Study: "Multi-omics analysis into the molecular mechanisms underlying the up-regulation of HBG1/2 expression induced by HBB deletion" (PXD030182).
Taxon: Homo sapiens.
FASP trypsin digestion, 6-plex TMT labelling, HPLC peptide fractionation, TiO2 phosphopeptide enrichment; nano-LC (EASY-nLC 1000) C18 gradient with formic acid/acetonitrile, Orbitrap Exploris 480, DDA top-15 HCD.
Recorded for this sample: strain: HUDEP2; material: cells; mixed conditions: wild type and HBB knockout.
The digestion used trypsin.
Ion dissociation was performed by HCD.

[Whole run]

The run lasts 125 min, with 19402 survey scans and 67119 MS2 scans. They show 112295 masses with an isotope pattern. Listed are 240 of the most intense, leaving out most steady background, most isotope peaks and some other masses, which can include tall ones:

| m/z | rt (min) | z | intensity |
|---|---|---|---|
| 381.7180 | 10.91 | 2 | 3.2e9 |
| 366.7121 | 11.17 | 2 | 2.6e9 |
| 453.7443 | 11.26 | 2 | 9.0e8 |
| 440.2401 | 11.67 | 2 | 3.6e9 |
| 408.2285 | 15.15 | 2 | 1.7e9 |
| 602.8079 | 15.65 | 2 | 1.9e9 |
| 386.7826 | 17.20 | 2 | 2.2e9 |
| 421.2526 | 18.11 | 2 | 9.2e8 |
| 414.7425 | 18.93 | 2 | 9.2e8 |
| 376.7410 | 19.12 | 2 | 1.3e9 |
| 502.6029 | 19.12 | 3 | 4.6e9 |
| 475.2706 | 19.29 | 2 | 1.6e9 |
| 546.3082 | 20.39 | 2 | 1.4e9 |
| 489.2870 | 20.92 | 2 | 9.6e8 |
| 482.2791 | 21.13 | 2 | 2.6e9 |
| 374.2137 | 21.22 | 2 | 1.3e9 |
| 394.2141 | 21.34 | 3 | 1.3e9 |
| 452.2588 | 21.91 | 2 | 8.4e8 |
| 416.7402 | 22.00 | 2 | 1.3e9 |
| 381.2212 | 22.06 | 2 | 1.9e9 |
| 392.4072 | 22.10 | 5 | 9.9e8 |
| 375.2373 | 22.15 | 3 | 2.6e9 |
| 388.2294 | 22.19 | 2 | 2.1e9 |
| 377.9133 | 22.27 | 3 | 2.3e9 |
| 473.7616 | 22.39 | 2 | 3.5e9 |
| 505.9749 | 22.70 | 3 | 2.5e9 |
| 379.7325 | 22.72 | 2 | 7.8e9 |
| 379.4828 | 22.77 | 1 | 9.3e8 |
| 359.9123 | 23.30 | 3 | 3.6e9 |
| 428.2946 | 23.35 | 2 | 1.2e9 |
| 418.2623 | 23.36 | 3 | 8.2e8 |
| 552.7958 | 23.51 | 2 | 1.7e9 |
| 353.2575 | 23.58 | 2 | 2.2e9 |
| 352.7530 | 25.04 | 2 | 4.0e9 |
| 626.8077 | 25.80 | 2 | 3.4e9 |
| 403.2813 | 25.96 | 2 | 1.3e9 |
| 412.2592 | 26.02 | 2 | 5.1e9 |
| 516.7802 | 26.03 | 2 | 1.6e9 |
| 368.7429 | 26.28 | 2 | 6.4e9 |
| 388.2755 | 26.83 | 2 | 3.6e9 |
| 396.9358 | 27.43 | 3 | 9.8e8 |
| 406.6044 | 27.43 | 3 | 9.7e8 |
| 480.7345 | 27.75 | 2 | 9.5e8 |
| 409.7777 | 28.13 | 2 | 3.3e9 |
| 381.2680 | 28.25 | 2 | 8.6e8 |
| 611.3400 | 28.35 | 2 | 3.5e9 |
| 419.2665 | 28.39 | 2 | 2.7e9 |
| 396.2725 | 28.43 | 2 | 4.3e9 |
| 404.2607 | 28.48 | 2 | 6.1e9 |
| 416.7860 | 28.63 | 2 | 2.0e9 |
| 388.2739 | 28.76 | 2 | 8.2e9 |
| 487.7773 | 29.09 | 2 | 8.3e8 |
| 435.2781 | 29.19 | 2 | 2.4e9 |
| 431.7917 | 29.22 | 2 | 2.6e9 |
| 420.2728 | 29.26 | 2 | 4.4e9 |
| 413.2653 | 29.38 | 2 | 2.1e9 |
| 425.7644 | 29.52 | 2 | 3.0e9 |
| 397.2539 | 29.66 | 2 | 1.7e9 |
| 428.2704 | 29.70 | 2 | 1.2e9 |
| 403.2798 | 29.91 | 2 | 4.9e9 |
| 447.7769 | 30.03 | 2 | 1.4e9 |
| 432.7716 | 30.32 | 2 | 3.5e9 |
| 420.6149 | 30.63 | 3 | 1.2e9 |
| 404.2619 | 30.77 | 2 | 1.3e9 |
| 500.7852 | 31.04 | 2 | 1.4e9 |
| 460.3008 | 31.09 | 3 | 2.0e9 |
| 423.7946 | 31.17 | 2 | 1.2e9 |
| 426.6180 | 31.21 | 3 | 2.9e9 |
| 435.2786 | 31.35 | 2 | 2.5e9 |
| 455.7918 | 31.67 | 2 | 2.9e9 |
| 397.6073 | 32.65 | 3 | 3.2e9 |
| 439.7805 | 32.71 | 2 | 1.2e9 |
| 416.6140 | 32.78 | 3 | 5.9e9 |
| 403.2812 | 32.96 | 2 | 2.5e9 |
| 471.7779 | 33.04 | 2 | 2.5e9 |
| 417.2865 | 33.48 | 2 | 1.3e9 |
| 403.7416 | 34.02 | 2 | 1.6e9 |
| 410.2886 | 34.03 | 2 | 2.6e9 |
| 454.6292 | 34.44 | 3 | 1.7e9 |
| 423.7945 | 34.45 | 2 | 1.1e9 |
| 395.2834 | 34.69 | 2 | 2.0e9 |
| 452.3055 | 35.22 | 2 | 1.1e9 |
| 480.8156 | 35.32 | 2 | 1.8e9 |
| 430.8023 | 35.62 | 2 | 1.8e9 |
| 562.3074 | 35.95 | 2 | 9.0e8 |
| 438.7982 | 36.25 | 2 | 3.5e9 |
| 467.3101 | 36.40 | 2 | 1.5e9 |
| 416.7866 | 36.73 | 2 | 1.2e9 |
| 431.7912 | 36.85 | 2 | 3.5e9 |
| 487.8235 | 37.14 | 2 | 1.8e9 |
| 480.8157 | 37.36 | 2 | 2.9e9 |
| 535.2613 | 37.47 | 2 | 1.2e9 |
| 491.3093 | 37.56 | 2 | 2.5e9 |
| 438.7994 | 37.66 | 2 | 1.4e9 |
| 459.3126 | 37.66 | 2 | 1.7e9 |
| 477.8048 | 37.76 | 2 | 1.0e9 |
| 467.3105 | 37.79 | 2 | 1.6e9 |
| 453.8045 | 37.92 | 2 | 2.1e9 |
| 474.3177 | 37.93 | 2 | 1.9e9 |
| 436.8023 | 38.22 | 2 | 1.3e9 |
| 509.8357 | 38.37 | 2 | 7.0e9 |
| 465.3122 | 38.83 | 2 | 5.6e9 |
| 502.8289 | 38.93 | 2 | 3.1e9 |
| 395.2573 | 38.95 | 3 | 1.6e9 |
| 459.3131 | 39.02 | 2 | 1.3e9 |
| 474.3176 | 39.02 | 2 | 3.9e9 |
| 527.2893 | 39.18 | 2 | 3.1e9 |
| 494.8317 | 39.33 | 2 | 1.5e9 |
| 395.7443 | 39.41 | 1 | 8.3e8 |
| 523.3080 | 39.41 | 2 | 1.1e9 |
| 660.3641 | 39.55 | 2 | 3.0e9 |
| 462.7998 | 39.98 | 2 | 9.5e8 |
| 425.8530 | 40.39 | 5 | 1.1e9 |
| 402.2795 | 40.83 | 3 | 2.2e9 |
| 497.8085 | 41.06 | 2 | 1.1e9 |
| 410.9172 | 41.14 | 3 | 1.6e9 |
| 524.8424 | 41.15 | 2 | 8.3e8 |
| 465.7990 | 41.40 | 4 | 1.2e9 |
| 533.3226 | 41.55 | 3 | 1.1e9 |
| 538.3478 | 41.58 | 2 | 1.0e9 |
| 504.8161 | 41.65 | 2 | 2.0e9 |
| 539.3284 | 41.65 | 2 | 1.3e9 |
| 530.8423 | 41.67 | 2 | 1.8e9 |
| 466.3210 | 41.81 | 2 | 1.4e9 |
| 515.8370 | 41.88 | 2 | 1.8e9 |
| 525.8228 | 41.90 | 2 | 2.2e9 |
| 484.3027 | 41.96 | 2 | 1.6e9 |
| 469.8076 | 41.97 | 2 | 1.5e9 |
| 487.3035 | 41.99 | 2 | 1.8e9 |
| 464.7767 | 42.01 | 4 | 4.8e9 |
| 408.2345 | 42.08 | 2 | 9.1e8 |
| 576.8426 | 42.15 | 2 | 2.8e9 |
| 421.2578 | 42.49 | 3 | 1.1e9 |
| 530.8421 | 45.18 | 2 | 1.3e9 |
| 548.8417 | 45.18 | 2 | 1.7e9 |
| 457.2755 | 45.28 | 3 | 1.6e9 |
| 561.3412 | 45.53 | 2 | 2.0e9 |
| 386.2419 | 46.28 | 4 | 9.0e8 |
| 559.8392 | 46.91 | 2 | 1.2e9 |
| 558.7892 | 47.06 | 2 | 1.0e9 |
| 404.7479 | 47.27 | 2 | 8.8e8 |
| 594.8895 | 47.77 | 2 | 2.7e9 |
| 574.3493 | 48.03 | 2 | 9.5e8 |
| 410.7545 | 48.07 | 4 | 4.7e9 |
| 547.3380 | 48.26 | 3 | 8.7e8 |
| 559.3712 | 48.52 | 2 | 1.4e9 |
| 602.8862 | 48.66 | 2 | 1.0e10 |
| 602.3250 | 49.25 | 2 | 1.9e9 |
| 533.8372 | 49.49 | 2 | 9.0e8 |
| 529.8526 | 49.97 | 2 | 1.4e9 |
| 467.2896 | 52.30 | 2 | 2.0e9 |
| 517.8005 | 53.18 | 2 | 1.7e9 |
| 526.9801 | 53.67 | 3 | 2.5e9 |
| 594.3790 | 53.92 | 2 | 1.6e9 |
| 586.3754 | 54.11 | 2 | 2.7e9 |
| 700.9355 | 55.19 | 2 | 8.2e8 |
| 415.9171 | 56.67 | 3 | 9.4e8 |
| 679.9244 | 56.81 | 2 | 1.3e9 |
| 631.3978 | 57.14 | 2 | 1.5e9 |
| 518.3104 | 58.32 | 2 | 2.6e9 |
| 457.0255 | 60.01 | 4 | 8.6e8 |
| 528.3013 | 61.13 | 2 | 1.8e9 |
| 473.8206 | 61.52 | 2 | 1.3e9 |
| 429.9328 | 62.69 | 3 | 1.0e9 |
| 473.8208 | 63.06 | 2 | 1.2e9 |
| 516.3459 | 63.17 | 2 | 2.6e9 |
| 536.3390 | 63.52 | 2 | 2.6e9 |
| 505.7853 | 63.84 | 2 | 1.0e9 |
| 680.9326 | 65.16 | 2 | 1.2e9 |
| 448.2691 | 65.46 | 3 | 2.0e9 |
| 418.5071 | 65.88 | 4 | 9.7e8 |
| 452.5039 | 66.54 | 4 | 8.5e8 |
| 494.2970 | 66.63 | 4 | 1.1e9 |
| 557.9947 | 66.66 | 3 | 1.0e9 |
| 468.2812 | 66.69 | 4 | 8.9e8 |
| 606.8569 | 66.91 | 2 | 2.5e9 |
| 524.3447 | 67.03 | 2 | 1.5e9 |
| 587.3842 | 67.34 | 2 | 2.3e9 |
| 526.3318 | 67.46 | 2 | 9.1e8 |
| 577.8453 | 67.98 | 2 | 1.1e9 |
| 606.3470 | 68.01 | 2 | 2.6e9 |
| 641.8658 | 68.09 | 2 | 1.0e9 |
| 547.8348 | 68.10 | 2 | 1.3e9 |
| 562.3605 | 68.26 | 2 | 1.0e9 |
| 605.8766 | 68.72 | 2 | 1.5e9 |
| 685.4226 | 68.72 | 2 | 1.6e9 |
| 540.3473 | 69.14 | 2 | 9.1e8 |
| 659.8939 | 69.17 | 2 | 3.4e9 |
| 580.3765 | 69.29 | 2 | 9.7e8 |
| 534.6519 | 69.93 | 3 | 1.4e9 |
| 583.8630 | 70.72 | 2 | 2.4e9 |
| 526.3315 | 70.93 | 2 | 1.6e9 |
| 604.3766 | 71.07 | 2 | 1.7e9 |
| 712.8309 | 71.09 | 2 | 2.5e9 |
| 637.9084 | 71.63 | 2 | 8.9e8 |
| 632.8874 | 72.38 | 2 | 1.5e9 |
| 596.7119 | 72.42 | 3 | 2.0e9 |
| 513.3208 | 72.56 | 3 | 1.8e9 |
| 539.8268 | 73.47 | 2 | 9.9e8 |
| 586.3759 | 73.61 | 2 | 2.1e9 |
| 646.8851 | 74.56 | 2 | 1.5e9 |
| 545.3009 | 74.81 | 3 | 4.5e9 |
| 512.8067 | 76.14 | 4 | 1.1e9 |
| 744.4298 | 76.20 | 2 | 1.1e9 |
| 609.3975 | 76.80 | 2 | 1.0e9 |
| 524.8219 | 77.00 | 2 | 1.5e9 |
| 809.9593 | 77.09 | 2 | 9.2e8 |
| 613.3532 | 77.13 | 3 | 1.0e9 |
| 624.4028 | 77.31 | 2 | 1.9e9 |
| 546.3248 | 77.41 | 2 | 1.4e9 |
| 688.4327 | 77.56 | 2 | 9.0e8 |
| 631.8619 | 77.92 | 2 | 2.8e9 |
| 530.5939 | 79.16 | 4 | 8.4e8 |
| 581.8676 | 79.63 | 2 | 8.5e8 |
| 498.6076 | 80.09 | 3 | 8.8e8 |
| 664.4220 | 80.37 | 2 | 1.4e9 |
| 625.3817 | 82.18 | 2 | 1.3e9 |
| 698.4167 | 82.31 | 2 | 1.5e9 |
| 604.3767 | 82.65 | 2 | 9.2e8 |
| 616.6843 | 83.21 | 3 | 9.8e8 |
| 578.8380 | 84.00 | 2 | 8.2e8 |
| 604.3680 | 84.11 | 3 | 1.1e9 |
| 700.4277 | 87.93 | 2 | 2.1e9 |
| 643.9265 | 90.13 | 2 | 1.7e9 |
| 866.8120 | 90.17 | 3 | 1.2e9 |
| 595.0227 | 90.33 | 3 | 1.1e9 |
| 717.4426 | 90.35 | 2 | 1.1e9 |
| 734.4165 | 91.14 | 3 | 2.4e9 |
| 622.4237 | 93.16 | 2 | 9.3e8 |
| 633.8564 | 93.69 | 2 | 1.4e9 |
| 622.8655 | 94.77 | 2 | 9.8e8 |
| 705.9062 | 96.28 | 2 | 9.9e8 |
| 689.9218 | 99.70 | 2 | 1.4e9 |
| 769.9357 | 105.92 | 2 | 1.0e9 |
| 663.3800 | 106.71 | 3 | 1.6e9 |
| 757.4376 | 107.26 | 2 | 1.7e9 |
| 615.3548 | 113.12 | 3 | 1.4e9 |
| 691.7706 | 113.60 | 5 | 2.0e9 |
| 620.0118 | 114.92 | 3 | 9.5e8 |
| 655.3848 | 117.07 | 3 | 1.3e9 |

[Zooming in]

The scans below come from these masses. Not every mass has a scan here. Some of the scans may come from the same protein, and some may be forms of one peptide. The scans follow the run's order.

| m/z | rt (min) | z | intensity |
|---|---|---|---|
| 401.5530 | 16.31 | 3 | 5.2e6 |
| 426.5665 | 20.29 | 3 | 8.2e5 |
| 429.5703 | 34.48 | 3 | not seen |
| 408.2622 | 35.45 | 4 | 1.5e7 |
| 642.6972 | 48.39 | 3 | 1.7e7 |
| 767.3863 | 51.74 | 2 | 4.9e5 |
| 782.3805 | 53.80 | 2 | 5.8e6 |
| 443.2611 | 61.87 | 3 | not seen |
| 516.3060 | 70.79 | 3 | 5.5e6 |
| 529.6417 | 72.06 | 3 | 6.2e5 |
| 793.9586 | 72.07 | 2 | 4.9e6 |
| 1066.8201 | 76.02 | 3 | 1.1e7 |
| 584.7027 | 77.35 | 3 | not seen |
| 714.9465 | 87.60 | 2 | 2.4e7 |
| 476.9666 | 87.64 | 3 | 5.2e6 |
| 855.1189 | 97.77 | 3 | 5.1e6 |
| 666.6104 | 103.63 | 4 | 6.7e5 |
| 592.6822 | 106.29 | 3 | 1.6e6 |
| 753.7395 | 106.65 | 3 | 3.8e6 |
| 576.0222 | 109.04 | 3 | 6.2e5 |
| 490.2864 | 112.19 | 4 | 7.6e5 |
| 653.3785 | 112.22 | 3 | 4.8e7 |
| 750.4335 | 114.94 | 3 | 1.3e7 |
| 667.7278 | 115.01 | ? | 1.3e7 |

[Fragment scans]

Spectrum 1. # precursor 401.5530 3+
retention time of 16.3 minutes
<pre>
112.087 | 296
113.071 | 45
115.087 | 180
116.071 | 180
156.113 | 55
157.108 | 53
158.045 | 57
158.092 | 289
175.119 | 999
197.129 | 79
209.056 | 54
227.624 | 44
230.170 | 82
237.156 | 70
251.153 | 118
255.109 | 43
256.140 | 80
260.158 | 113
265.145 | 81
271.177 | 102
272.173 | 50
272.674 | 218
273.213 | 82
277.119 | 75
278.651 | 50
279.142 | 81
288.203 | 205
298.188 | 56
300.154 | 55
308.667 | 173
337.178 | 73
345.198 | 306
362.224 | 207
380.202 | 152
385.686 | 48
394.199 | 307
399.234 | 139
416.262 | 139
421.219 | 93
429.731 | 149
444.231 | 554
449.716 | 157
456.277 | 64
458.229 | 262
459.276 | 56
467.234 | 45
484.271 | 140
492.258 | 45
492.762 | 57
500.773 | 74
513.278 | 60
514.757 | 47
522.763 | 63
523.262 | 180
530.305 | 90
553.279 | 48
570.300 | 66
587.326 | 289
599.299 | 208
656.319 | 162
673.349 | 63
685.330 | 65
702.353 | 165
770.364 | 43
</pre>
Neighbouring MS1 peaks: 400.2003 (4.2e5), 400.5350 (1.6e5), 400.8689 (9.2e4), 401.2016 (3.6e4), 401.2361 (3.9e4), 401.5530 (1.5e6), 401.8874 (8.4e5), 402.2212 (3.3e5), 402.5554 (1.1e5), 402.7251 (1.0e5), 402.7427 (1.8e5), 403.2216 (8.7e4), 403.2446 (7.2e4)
Identified fragments: 175.119 y_1, 288.203 y_2, 416.262 y_3, 530.305 y_4, 587.326 y_5, 702.353 y_6, 429.731 y_7++, 345.198 b_1, 251.153 b_2++, 308.667 b_3++, 673.349 b_4, 337.178 b_4++, 394.199 b_5++, 458.229 b_6++, 157.108 y_1-H2O, 158.092 y_1-NH3, 271.177 y_2-NH3, 399.234 y_3-NH3, 513.278 y_4-NH3, 570.300 y_5-NH3, 685.330 y_6-NH3, 421.219 y_7-NH3++, 484.271 b_2-NH3, 599.299 b_3-NH3, 300.154 b_3-NH3++, 656.319 b_4-NH3, 770.364 b_5-NH3, 385.686 b_5-NH3++, 449.716 b_6-NH3++, 112.087 Imm-R-NH3, 230.170 cleaved tag
Matches: {"(+229.16)-DRN(+0.98)GNQLR": 0.99}

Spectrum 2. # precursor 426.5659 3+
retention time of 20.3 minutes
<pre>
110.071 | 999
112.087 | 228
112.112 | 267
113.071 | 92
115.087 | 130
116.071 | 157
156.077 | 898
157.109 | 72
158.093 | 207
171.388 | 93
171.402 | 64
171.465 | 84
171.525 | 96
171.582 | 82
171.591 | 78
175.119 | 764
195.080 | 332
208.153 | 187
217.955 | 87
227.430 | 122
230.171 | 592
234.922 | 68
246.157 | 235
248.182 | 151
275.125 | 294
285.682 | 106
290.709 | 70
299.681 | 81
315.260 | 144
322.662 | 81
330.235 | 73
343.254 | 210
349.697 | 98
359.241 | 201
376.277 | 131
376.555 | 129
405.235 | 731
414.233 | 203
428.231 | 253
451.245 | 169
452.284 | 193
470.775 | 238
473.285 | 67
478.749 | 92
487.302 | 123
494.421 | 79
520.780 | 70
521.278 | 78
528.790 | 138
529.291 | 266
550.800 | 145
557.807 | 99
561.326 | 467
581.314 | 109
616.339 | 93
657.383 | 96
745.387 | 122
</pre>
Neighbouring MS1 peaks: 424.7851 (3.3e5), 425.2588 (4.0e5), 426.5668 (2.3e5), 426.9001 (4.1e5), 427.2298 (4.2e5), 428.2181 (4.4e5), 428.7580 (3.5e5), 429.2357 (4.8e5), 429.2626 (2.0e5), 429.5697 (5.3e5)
Identified fragments: 175.119 y_1, 246.157 y_2, 359.241 y_3, 487.302 y_4, 616.339 y_5, 745.387 y_6, 451.245 y_7++, 157.109 y_1-H2O, 158.093 y_1-NH3, 405.235 prec-CH4SO+++, 112.087 Imm-R-NH3, 230.171 cleaved tag
Matches: {"(+229.16)-M(+15.99)REEQLAR": 0.98}

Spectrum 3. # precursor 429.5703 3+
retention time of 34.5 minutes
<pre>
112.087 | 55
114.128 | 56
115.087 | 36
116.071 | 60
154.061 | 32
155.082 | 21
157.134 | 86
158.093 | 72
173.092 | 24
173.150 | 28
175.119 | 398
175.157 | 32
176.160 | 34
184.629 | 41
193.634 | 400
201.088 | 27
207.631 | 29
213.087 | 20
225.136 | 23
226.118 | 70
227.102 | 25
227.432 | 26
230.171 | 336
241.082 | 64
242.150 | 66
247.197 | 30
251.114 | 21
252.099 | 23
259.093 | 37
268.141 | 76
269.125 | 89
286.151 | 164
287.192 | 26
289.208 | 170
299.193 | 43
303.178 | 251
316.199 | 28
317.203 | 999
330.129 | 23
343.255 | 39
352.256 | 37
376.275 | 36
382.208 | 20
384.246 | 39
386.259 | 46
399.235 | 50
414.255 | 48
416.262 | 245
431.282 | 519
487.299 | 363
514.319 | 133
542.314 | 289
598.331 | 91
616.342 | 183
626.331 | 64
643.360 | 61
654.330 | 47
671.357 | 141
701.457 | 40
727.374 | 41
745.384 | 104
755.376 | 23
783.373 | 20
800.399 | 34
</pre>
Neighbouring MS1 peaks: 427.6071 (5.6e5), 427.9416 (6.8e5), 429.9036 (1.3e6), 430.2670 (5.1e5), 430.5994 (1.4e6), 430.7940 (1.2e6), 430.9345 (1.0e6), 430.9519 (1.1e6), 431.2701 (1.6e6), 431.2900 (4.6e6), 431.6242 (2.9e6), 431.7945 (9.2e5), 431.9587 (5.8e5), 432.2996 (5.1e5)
Identified fragments: 175.119 y_1, 303.178 y_2, 416.262 y_3, 487.299 y_4, 616.342 y_5, 745.384 y_6, 317.203 b_1, 414.255 b_2, 542.314 b_3, 671.357 b_4, 800.399 b_5, 158.093 y_1-NH3, 286.151 y_2-NH3, 399.235 y_3-NH3, 598.331 y_5-H2O, 727.374 y_6-H2O, 654.330 b_4-NH3, 783.373 b_5-NH3, 289.208 a_1, 386.259 a_2, 514.319 a_3, 643.360 a_4, 173.092 int. EA-CO, 201.088 int. EA, 226.118 int. PQ, 241.082 int. EE-H2O, 242.150 int. LQ, 259.093 int. EE, 330.129 int. EEA, 112.087 Imm-R-NH3, 230.171 cleaved tag
Matches: {"(+229.16)-SPQEEALQR": 0.99}

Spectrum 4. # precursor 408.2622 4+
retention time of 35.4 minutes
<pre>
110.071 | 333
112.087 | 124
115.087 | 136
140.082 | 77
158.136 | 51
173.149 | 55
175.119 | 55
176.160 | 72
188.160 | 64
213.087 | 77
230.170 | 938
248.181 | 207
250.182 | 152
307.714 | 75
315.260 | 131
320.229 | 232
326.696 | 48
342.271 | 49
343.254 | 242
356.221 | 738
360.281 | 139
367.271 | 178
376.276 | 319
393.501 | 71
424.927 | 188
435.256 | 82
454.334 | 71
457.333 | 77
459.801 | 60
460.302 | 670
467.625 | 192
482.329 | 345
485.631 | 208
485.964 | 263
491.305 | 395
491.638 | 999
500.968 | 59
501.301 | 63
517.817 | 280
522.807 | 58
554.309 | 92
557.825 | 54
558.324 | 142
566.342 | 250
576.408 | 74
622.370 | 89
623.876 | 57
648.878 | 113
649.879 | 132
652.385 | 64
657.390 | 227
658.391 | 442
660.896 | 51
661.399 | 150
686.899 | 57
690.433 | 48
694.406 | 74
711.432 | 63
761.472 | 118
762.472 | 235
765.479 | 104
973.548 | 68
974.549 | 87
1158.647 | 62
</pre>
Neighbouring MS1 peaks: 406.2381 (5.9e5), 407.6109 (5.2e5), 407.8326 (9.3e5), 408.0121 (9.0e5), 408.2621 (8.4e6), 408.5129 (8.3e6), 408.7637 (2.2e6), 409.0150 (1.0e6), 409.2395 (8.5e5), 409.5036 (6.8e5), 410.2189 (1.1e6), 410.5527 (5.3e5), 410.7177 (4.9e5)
Identified fragments: 376.276 y_1, 367.271 y_2++, 460.302 y_4++, 517.817 y_5++, 566.342 y_6++, 343.254 b_1, 250.182 b_2++, 711.432 b_4, 356.221 b_4++, 557.825 y_6-NH3++, 482.329 b_2-NH3, 694.406 b_4-NH3, 315.260 a_1, 112.087 Imm-R-NH3, 230.170 cleaved tag
Matches: {"(+229.16)-IRPDGEK(+229.16)K(+229.16)": 0.99}

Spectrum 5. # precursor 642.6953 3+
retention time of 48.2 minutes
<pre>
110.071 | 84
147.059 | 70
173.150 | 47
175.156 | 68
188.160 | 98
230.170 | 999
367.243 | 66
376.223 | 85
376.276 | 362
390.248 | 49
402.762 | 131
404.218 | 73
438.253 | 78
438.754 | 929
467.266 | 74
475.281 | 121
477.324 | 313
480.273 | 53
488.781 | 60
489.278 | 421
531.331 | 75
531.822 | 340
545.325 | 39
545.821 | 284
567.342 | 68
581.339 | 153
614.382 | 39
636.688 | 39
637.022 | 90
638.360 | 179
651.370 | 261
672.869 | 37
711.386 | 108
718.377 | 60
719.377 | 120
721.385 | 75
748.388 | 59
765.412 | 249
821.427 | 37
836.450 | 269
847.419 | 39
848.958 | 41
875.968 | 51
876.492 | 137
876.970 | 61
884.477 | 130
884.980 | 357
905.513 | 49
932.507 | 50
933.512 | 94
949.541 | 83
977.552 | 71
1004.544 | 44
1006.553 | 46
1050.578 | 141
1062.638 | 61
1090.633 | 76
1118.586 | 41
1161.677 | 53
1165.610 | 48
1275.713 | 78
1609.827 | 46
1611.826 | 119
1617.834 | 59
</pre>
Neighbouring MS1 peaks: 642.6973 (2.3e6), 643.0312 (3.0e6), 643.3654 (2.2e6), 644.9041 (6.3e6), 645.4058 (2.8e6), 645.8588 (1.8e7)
Identified fragments: 376.276 y_1, 477.324 y_2, 651.370 y_3, 765.412 y_4, 836.450 y_5, 949.541 y_6, 1050.578 y_7, 1165.610 y_8, 404.218 b_1, 438.754 b_3++, 977.552 b_4, 489.278 b_4++, 1090.633 b_5, 545.821 b_5++, 1161.677 b_6, 581.339 b_6++, 1275.713 b_7, 638.360 b_7++, 748.388 y_4-NH3, 932.507 y_6-NH3, 480.273 b_4-H2O++, 376.223 a_1, 1062.638 a_5, 636.688 prec-H2O+++, 637.022 prec-NH3+++, 230.170 cleaved tag
Matches: {"[+229.1629]-C[+71.0371]K[+229.1629]DTLANC[+71.0371]TK[+229.1629]": 0.90}

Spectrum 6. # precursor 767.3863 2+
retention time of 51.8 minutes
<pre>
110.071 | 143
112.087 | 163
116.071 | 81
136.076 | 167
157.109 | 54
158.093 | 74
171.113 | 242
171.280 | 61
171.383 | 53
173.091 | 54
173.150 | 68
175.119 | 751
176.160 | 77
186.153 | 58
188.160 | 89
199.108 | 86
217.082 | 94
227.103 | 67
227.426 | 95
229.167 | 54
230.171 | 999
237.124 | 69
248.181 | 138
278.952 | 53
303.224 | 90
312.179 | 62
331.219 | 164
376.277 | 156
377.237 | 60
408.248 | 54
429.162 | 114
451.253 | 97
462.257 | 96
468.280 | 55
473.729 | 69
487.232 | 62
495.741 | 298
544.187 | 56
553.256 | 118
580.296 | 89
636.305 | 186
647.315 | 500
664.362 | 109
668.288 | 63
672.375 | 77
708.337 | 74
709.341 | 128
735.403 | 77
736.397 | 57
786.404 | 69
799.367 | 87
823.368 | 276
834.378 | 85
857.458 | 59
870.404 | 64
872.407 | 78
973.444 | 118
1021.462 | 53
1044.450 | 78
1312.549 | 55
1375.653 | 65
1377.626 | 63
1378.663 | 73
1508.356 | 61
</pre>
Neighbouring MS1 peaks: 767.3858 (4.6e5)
Identified fragments: 376.277 y_1, 664.362 y_3, 735.403 y_4, 331.219 b_1, 462.257 b_2, 636.305 b_3, 799.367 b_4, 870.404 b_5, 1044.450 b_6, 303.224 a_1, 136.076 Imm-Y, 230.171 cleaved tag
Matches: {"[+229.1629]-TMC[+71.0371]YAC[+71.0371]NK[+229.1629]": 0.90}

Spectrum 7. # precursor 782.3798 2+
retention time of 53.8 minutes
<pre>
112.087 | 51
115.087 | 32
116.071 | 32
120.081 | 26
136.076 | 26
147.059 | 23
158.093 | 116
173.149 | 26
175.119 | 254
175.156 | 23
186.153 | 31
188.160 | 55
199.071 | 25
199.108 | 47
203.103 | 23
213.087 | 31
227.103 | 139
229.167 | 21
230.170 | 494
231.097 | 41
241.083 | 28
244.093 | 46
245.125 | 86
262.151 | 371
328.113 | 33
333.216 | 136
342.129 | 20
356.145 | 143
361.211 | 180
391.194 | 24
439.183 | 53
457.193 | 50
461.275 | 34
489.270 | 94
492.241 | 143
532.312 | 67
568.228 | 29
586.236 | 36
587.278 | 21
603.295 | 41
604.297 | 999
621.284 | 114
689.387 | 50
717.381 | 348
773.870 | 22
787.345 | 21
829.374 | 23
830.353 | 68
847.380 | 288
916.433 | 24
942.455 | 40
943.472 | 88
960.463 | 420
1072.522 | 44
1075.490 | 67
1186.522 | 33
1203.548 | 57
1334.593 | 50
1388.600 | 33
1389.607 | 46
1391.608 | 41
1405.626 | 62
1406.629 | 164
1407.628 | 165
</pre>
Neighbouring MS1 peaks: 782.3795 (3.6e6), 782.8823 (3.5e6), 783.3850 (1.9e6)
Identified fragments: 175.119 y_1, 262.151 y_2, 391.194 y_3, 492.241 y_4, 621.284 y_5, 847.380 y_7, 960.463 y_8, 1075.490 y_9, 1203.548 y_10, 361.211 b_1, 489.270 b_2, 604.297 b_3, 717.381 b_4, 943.472 b_6, 1072.522 b_7, 158.093 y_1-NH3, 245.125 y_2-NH3, 829.374 y_7-H2O, 830.353 y_7-NH3, 942.455 y_8-H2O, 1186.522 y_10-NH3, 333.216 a_1, 461.275 a_2, 689.387 a_4, 773.870 prec-NH3++, 199.108 int. PE-CO, 203.103 int. ET-CO, 213.087 int. ET-H2O, 227.103 int. PE, 231.097 int. ET, 244.093 int. QD, 356.145 int. PEE, 457.193 int. PEET, 586.236 int. PEETE, 112.087 Imm-R-NH3, 230.170 cleaved tag
Matches: {"(+229.16)-MQDIPEETESR": 0.99}

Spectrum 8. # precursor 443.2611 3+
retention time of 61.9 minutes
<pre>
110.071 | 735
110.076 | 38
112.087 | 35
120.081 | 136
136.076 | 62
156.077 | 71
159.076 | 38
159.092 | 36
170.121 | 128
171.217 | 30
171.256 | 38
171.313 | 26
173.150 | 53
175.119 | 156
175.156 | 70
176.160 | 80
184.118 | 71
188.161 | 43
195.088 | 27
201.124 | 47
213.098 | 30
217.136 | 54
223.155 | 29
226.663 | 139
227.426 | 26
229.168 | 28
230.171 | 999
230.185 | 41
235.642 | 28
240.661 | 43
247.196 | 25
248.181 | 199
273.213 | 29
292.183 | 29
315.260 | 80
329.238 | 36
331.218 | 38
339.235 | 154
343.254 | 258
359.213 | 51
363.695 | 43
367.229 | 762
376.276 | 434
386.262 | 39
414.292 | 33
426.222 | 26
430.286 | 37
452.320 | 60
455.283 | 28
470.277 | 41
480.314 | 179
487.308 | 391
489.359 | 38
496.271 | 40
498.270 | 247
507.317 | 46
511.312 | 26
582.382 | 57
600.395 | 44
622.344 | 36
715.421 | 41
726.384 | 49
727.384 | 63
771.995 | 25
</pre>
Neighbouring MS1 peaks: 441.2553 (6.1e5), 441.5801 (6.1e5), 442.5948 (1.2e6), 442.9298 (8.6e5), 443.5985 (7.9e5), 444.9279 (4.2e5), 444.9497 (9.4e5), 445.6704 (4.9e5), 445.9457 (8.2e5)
Identified fragments: none
Matches: no confident match

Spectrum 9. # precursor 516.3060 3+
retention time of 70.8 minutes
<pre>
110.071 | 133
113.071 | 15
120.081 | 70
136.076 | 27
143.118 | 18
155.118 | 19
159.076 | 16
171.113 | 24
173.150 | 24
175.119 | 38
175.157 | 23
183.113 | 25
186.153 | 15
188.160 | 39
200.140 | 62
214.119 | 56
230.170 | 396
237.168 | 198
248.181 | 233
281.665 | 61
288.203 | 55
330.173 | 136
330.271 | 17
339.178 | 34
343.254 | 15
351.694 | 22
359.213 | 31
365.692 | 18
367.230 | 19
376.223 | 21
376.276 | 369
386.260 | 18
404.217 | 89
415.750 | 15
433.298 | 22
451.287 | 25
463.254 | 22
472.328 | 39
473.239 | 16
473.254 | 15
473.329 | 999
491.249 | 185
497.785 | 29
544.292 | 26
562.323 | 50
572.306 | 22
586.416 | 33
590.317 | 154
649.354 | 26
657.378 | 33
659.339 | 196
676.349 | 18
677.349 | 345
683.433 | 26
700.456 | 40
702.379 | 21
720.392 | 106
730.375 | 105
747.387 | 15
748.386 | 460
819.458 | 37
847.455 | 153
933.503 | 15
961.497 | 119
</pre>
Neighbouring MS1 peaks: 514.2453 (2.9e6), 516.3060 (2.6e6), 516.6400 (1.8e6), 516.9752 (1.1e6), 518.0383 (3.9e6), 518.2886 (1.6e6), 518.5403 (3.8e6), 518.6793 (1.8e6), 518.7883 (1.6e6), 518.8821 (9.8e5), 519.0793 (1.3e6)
Identified fragments: 376.276 y_1, 473.329 y_2, 237.168 y_2++, 586.416 y_3, 700.456 y_4, 404.217 b_1, 491.249 b_2, 590.317 b_3, 677.349 b_4, 748.386 b_5, 847.455 b_6, 961.497 b_7, 683.433 y_4-NH3, 473.239 b_2-H2O, 572.306 b_3-H2O, 659.339 b_4-H2O, 730.375 b_5-H2O, 376.223 a_1, 463.254 a_2, 562.323 a_3, 649.354 a_4, 720.392 a_5, 819.458 a_6, 933.503 a_7, 143.118 int. AV-CO, 159.076 int. SA, 171.113 int. AV, 214.119 int. VN, 230.170 cleaved tag
Matches: {"[+229.1629]-C[+71.0371]SVSAVNLPK[+229.1629]": 0.90}

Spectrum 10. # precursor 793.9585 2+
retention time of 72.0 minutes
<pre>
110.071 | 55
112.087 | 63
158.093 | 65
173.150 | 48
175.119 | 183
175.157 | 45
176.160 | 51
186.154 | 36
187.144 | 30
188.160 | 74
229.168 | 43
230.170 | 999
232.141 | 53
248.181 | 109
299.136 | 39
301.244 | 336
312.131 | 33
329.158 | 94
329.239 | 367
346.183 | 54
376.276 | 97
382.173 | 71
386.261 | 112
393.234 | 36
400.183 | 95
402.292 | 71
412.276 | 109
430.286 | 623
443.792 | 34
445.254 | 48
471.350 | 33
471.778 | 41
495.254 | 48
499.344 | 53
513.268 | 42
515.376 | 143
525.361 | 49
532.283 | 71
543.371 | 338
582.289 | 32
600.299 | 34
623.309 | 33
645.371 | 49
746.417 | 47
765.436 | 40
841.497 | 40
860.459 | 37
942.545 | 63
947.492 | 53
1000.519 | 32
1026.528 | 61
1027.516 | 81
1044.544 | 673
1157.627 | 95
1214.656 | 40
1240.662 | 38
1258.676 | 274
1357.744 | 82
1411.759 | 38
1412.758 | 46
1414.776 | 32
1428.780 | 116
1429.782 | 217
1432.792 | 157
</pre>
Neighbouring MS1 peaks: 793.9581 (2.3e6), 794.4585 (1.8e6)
Identified fragments: 175.119 y_1, 232.141 y_2, 346.183 y_3, 445.254 y_4, 532.283 y_5, 645.371 y_6, 746.417 y_7, 860.459 y_8, 947.492 y_9, 1044.544 y_10, 1157.627 y_11, 1258.676 y_12, 329.239 b_1, 430.286 b_2, 543.371 b_3, 841.497 b_6, 942.545 b_7, 158.093 y_1-NH3, 329.158 y_3-NH3, 1026.528 y_10-H2O, 1027.516 y_10-NH3, 1240.662 y_12-H2O, 412.276 b_2-H2O, 525.361 b_3-H2O, 301.244 a_1, 402.292 a_2, 515.376 a_3, 299.136 int. PSN, 400.183 int. PSNT, 513.268 int. PSNTI, 600.299 int. PSNTIS, 112.087 Imm-R-NH3, 230.170 cleaved tag
Matches: {"(+229.16)-VTIPSNTISVNGR": 0.99}

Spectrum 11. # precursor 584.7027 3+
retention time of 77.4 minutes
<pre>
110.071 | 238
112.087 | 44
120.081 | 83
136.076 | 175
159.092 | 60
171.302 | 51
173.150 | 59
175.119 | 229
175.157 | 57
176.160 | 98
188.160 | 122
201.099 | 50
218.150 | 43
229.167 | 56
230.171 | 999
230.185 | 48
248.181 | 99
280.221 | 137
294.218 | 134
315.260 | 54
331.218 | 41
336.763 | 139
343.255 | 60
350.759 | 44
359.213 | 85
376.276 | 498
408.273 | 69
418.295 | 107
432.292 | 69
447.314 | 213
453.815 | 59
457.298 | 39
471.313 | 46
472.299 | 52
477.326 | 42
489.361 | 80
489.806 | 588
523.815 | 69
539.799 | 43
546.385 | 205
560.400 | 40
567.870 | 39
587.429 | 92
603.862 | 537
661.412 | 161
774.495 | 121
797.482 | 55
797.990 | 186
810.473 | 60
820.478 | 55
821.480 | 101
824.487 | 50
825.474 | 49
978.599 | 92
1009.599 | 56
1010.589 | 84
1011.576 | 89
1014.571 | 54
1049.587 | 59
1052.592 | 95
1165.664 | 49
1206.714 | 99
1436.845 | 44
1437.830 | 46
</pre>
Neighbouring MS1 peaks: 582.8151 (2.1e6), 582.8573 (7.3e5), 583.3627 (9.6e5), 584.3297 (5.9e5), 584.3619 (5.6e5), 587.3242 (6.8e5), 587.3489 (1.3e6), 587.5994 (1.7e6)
Identified fragments: 376.276 y_1, 447.314 y_2, 546.385 y_3, 661.412 y_4, 774.495 y_5, 1052.592 y_7, 1165.664 y_8, 587.429 b_1, 294.218 b_1++, 350.759 b_2++, 432.292 b_3++, 978.599 b_4, 489.806 b_4++, 1206.714 b_6, 603.862 b_6++, 136.076 Imm-Y, 230.171 cleaved tag
Matches: {"(+229.16)-K(+229.16)LYDIDVAK(+229.16)": 0.99}

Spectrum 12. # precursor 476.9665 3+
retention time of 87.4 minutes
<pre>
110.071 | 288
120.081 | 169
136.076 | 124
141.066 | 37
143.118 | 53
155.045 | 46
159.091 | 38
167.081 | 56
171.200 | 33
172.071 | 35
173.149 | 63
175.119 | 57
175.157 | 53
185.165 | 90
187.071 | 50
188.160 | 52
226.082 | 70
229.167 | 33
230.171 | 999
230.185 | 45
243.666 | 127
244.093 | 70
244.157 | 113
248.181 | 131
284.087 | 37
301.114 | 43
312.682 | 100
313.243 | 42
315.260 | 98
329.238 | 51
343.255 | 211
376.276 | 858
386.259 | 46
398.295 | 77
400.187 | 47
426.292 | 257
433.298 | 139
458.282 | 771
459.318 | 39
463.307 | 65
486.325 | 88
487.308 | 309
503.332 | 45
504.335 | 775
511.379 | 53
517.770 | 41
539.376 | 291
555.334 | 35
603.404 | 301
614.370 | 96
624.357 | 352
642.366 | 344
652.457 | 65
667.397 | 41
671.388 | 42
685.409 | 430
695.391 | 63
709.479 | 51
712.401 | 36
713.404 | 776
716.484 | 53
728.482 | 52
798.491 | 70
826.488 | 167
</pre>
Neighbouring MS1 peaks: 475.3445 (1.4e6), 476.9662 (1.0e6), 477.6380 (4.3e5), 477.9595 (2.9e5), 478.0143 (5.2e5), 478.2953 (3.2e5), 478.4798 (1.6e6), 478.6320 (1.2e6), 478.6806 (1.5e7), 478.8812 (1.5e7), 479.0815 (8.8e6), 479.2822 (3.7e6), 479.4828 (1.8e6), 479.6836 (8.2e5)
Identified fragments: 376.276 y_1, 504.335 y_2, 603.404 y_3, 716.484 y_4, 343.255 b_1, 458.282 b_2, 555.334 b_3, 642.366 b_4, 713.404 b_5, 826.488 b_6, 486.325 y_2-H2O, 487.308 y_2-NH3, 244.157 y_2-NH3++, 624.357 b_4-H2O, 695.391 b_5-H2O, 315.260 a_1, 614.370 a_4, 685.409 a_5, 798.491 a_6, 230.171 cleaved tag
Matches: {"(+229.16)-IDPSALVQK(+229.16)": 0.99}

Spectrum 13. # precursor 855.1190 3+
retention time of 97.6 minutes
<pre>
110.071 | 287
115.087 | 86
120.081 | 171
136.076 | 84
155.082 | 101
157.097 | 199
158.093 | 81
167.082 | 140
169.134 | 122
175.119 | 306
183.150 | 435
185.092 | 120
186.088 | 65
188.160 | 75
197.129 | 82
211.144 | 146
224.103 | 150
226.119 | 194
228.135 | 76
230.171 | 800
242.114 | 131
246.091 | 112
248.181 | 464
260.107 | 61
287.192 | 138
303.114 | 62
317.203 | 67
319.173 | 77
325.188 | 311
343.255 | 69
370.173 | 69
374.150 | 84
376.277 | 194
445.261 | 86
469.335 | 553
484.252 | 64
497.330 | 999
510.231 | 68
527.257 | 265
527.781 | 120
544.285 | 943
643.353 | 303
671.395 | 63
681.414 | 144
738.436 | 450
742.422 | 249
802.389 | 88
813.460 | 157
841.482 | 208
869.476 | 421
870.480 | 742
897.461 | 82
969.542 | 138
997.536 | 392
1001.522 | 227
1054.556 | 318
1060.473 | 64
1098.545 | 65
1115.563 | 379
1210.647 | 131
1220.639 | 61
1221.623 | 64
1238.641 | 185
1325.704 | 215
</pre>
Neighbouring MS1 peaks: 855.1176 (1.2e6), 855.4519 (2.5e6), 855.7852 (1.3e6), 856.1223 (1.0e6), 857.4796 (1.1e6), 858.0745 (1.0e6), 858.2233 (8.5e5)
Identified fragments: 175.119 y_1, 319.173 y_3, 544.285 y_5, 643.353 y_6, 742.422 y_7, 813.460 y_8, 870.480 y_9, 1001.522 y_10, 1115.563 y_11, 1325.704 y_13, 287.192 b_1, 497.330 b_3, 681.414 b_5, 738.436 b_6, 869.476 b_7, 997.536 b_8, 1054.556 b_9, 1238.641 b_11, 158.093 y_1-NH3, 527.257 y_5-NH3, 1098.545 y_11-NH3, 1210.647 y_12-H2O, 1220.639 b_11-H2O, 1221.623 b_11-NH3, 469.335 a_3, 841.482 a_7, 969.542 a_8, 155.082 int. GP, 157.097 int. PS-CO, 167.082 int. PS-H2O, 169.134 int. VP-CO, 183.150 int. PI-CO, 185.092 int. PS, 186.088 int. QG, 197.129 int. VP, 211.144 int. PI, 224.103 int. PSG-H2O, 226.119 int. PQ, 228.135 int. IN, 242.114 int. PSG, 246.091 int. NM, 260.107 int. MQ, 303.114 int. NMG, 325.188 int. PIN, 370.173 int. QGPS, 374.150 int. GMQG, 230.171 cleaved tag
Matches: {"(+229.16)-GPIPSGMQGPSPINMGAVVPQGSR": 0.99}

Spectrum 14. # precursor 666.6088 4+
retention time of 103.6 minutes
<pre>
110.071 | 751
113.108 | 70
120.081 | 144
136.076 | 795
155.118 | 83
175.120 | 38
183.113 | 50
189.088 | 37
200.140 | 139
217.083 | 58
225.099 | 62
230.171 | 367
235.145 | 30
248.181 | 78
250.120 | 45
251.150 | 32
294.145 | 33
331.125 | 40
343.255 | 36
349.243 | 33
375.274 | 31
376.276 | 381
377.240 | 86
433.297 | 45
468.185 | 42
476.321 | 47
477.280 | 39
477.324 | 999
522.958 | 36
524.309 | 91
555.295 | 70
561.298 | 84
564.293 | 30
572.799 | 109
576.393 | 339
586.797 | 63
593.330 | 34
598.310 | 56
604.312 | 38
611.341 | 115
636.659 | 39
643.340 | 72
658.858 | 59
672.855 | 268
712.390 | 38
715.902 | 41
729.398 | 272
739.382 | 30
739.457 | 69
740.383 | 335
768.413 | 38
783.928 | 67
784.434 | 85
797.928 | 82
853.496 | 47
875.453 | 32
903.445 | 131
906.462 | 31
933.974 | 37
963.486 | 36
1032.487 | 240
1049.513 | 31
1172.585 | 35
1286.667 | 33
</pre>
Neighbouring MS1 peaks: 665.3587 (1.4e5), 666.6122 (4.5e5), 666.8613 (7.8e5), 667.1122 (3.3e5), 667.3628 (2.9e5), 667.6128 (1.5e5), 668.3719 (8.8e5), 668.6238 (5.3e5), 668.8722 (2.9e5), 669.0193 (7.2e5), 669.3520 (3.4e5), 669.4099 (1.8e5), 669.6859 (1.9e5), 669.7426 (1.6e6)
Identified fragments: none
Matches: no reliable match

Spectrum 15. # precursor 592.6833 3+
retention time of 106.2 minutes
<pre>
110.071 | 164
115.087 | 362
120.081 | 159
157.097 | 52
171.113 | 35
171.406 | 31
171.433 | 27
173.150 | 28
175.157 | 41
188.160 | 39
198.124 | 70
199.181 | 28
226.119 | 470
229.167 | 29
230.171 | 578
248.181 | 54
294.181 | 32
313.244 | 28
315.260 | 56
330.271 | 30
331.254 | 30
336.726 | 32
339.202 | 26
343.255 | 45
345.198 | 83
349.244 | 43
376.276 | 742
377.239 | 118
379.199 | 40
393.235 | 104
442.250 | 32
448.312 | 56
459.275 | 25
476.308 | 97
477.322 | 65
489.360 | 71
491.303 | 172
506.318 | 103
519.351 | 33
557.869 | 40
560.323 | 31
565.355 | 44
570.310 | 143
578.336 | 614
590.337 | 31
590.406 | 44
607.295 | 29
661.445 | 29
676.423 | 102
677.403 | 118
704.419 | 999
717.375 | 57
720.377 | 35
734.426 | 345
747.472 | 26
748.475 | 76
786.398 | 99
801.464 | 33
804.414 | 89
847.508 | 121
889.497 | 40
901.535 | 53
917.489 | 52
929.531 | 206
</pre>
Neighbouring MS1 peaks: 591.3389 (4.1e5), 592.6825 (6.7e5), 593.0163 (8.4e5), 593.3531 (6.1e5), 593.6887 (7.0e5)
Identified fragments: 376.276 y_1, 491.303 y_2, 578.336 y_3, 677.403 y_4, 339.202 y_4++, 734.426 y_5, 847.508 y_6, 377.239 b_1, 476.308 b_2, 704.419 b_4, 929.531 b_6, 560.323 y_3-H2O, 349.244 a_1, 448.312 a_2, 676.423 a_4, 901.535 a_6, 157.097 int. GV, 171.113 int. LG, 198.124 int. PQ-CO, 226.119 int. PQ, 120.081 Imm-F, 230.171 cleaved tag
Matches: {"(+229.16)-FVDIPQLGVSDK(+229.16)": 0.99}

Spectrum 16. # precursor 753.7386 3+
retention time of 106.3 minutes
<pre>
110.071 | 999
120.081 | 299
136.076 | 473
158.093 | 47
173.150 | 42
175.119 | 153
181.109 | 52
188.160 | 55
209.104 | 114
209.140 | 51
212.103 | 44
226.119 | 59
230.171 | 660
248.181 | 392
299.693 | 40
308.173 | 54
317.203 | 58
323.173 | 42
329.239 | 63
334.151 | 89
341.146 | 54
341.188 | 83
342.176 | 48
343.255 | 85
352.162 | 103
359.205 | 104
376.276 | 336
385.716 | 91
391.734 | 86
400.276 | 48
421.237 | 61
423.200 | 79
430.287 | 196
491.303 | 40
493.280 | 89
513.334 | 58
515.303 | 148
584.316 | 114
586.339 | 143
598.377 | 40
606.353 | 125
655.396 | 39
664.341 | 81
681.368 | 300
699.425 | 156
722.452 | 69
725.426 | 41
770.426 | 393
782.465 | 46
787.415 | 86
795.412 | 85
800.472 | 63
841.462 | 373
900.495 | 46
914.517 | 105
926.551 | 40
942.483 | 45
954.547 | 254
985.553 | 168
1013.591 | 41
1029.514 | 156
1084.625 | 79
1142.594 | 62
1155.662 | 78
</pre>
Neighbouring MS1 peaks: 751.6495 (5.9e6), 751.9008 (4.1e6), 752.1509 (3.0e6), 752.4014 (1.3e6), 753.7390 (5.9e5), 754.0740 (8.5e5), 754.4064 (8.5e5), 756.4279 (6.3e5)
Identified fragments: 175.119 y_1, 359.205 y_3, 584.316 y_5, 681.368 y_6, 341.188 y_6++, 795.412 y_7, 942.483 y_8, 1029.514 y_9, 1142.594 y_10, 317.203 b_1, 430.287 b_2, 598.377 b_4, 655.396 b_5, 770.426 b_6, 841.462 b_7, 954.547 b_8, 158.093 y_1-NH3, 342.176 y_3-NH3, 664.341 y_6-NH3, 926.551 a_8, 226.119 int. PAG, 323.173 int. PPQ, 341.146 int. PAGD, 120.081 Imm-F, 136.076 Imm-Y, 230.171 cleaved tag
Matches: {"(+229.16)-SLPAGDALYLSFNPPQPSR": 0.99}

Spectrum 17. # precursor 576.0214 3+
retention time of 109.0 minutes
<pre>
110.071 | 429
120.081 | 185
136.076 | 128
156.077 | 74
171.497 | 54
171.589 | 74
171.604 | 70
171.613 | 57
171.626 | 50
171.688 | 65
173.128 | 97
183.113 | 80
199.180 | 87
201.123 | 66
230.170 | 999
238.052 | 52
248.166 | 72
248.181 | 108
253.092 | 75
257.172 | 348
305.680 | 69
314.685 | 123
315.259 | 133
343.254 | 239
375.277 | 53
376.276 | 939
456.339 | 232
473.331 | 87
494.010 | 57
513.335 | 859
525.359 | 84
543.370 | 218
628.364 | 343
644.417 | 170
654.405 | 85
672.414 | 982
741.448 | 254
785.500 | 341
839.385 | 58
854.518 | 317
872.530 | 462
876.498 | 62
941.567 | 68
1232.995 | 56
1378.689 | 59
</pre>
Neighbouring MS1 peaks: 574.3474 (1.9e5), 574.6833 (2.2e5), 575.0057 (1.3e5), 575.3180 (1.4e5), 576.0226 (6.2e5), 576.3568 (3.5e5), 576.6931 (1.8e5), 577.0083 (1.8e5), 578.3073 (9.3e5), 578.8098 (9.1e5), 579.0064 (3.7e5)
Identified fragments: 376.276 y_1, 513.335 y_2, 257.172 y_2++, 628.364 y_3, 314.685 y_3++, 741.448 y_4, 941.567 y_6, 343.254 b_1, 456.339 b_2, 543.370 b_3, 672.414 b_4, 785.500 b_5, 872.530 b_6, 525.359 b_3-H2O, 654.405 b_4-H2O, 315.259 a_1, 644.417 a_4, 173.128 int. IS-CO, 183.113 int. IS-H2O, 201.123 int. IS, 253.092 int. N(+0.98)H, 110.071 Imm-H, 230.170 cleaved tag
Matches: {"(+229.16)-LISELSLLN(+0.98)HK(+229.16)": 0.99}

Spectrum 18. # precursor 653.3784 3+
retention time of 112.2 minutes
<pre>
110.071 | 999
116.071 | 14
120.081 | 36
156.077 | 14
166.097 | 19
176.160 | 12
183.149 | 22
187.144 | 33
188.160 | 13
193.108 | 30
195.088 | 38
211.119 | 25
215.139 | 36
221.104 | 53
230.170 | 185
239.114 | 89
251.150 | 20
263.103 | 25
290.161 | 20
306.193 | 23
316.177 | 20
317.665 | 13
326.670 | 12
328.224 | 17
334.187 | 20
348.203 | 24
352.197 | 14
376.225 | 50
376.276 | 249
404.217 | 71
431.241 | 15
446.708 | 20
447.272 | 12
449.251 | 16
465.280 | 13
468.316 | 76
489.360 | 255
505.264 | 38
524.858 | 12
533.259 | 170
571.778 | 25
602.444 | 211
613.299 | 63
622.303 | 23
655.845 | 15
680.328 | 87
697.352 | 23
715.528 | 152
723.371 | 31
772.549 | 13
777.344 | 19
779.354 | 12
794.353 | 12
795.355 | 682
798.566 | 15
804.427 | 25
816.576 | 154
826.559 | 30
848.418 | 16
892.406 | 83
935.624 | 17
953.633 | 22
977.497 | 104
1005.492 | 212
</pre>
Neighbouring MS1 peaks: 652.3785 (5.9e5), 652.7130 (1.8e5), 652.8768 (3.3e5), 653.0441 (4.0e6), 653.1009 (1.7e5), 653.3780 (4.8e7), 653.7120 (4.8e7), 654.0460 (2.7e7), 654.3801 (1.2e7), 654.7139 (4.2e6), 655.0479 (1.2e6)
Identified fragments: 376.276 y_1, 489.360 y_2, 602.444 y_3, 715.528 y_4, 816.576 y_5, 953.633 y_6, 404.217 b_1, 533.259 b_2, 680.328 b_3, 795.355 b_4, 892.406 b_5, 1005.492 b_6, 571.778 b_7++, 622.303 b_8++, 798.566 y_5-H2O, 935.624 y_6-H2O, 468.316 y_6-H2O++, 524.858 y_7-H2O++, 777.344 b_4-H2O, 613.299 b_8-H2O++, 376.225 a_1, 505.264 a_2, 977.497 a_6, 187.144 int. TL-CO, 211.119 int. HT-CO, 215.139 int. TL, 221.104 int. HT-H2O, 239.114 int. HT, 251.150 int. LH, 263.103 int. FD, 328.224 int. TLL, 334.187 int. LHT-H2O, 348.203 int. PLH, 352.197 int. LHT, 449.251 int. PLHT, 465.280 int. LHTL, 110.071 Imm-H, 120.081 Imm-F, 230.170 cleaved tag
Matches: {"[+229.1629]-C[+71.0371]EFDPLHTLLLK[+229.1629]": 0.90}

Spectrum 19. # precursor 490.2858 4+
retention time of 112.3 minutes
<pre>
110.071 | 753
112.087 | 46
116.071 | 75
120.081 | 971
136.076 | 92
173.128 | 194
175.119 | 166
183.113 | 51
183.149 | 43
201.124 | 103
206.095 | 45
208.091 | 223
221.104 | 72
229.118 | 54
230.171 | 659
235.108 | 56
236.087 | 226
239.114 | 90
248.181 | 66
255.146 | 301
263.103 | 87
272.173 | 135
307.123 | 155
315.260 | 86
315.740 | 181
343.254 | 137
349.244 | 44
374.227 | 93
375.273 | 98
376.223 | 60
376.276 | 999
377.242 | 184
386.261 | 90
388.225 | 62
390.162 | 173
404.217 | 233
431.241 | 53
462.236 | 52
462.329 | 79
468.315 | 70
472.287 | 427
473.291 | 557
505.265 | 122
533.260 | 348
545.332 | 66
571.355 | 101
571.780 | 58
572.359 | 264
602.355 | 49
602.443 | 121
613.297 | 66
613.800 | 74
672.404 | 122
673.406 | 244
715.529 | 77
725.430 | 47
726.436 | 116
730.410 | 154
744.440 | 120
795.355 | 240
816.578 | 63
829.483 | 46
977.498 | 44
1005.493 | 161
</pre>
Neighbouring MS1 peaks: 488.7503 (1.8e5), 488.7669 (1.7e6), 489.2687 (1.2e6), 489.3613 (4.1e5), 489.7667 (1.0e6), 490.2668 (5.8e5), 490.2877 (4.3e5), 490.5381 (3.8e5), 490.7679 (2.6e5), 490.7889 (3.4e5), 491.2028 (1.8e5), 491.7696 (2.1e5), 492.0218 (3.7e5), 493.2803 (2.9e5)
The same neutral mass as scan 18, at another charge and at about the same time. The peaks in common include scan 18's b_2, b_4, b_6, b_7++, y_1, y_3, y_4 and y_5.
Identified fragments: 376.276 y_1, 602.443 y_3, 715.529 y_4, 816.578 y_5, 404.217 b_1, 533.260 b_2, 795.355 b_4, 1005.493 b_6, 571.780 b_7++, 468.315 y_6-H2O++, 613.297 b_8-H2O++, 376.223 a_1, 505.265 a_2, 977.498 a_6, 110.071 Imm-H, 120.081 Imm-F, 230.171 cleaved tag, 613.800 b_8-H2O++ iso1
Matches: {"[+229.1629]-C[+71.0371]EFDPLHTLLLK[+229.1629]": 0.90}

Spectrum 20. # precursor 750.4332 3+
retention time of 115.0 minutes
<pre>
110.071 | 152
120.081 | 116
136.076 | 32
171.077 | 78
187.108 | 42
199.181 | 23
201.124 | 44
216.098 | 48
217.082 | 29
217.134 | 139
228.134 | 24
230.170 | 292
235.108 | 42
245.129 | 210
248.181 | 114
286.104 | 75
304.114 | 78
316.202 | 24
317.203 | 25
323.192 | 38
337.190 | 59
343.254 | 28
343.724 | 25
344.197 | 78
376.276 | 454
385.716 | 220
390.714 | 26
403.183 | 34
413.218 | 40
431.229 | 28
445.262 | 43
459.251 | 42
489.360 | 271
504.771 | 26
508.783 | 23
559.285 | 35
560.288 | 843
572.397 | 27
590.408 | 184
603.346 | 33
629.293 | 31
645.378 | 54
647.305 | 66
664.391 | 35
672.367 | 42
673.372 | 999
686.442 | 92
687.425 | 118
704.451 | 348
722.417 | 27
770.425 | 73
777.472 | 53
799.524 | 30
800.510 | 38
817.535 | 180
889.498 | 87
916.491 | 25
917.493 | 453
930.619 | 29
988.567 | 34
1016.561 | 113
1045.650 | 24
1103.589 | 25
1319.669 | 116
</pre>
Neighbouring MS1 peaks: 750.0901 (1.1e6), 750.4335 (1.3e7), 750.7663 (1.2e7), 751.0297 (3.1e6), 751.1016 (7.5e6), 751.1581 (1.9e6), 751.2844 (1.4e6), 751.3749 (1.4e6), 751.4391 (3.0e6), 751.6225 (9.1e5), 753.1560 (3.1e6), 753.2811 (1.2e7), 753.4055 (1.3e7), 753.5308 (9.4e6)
Identified fragments: 376.276 y_1, 489.360 y_2, 590.408 y_3, 704.451 y_4, 817.535 y_5, 930.619 y_6, 1045.650 y_7, 317.203 b_1, 445.262 b_2, 560.288 b_3, 673.372 b_4, 770.425 b_5, 917.493 b_6, 1016.561 b_7, 1103.589 b_8, 1319.669 b_10, 572.397 y_3-H2O, 686.442 y_4-H2O, 687.425 y_4-NH3, 343.724 y_4-H2O++, 799.524 y_5-H2O, 800.510 y_5-NH3, 645.378 a_4, 889.498 a_6, 988.567 a_7, 187.108 int. VS, 216.098 int. NT, 217.082 int. TD, 217.134 int. PF-CO, 228.134 int. IN, 245.129 int. PF, 286.104 int. STD-H2O, 304.114 int. STD, 344.197 int. PFV, 403.183 int. VSTD, 431.229 int. PFVS, 647.305 int. PFVSTD, 120.081 Imm-F, 230.170 cleaved tag
Matches: {"(+229.16)-SQDIPFVSTDIINTLK(+229.16)": 0.99}

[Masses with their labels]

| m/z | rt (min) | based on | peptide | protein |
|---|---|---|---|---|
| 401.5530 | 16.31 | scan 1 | (+229.16)-DRN(+0.98)GNQLR | ARHGEF2 |
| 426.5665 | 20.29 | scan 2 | (+229.16)-M(+15.99)REEQLAR | MAP7D1 |
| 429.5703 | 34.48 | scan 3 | (+229.16)-SPQEEALQR | ARHGEF2 |
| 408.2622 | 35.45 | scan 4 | (+229.16)-IRPDGEK(+229.16)K(+229.16) | RPL23A |
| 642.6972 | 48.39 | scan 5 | [+229.1629]-C[+71.0371]K[+229.1629]DTLANC[+71.0371]TK[+229.1629] | ARHGEF2 |
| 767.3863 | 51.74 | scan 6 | [+229.1629]-TMC[+71.0371]YAC[+71.0371]NK[+229.1629] | ARHGEF2 |
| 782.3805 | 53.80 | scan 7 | (+229.16)-MQDIPEETESR | ARHGEF2 |
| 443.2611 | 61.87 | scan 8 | no label | - |
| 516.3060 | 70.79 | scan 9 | [+229.1629]-C[+71.0371]SVSAVNLPK[+229.1629] | MAP7D1 |
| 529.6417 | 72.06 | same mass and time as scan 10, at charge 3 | (+229.16)-VTIPSNTISVNGR | COBLL1 |
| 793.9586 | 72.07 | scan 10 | (+229.16)-VTIPSNTISVNGR | COBLL1 |
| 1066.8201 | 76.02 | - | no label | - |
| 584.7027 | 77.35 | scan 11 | (+229.16)-K(+229.16)LYDIDVAK(+229.16) | RPL23A |
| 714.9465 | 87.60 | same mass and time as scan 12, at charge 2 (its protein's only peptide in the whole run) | (+229.16)-IDPSALVQK(+229.16) | SLX9 (rests on one peptide) |
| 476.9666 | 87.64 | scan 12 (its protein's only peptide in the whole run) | (+229.16)-IDPSALVQK(+229.16) | SLX9 (rests on one peptide) |
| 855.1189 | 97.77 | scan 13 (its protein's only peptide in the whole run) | (+229.16)-GPIPSGMQGPSPINMGAVVPQGSR | CSTF2 (rests on one peptide) |
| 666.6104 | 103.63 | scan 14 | no label | - |
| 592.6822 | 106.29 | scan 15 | (+229.16)-FVDIPQLGVSDK(+229.16) | COBLL1 |
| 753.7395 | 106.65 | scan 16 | (+229.16)-SLPAGDALYLSFNPPQPSR | ARHGEF2 |
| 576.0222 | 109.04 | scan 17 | (+229.16)-LISELSLLN(+0.98)HK(+229.16) | PI4KB |
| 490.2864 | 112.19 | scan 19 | [+229.1629]-C[+71.0371]EFDPLHTLLLK[+229.1629] | COBLL1 |
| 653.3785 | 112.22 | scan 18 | [+229.1629]-C[+71.0371]EFDPLHTLLLK[+229.1629] | COBLL1 |
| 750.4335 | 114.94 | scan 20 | (+229.16)-SQDIPFVSTDIINTLK(+229.16) | COBLL1 |
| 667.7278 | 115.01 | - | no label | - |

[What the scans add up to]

- Scans 1, 3, 5, 6, 7 and 16: 6 peptides of Rho guanine nucleotide exchange factor 2 (ARHGEF2, Q92974). These scans cover residues 51-58, 79-88, 725-741, 886-904 and 967-977 of its 986 residues.
- Scans 2 and 9: 2 peptides of MAP7 domain-containing protein 1 (MAP7D1, Q3KQU3). These scans cover residues 251-260 and 631-638 of its 841 residues.
- Scans 4 and 11: 2 peptides of Large ribosomal subunit protein uL23 (RPL23A, P62750). These scans cover residues 115-123 and 128-135 of its 156 residues.
- Scans 10, 15, 18, 19 and 20: 4 peptides of Cordon-bleu protein-like 1 (COBLL1, Q53SF7). These scans cover residues 180-191, 441-456, 1030-1041 and 1101-1113 of its 1128 residues.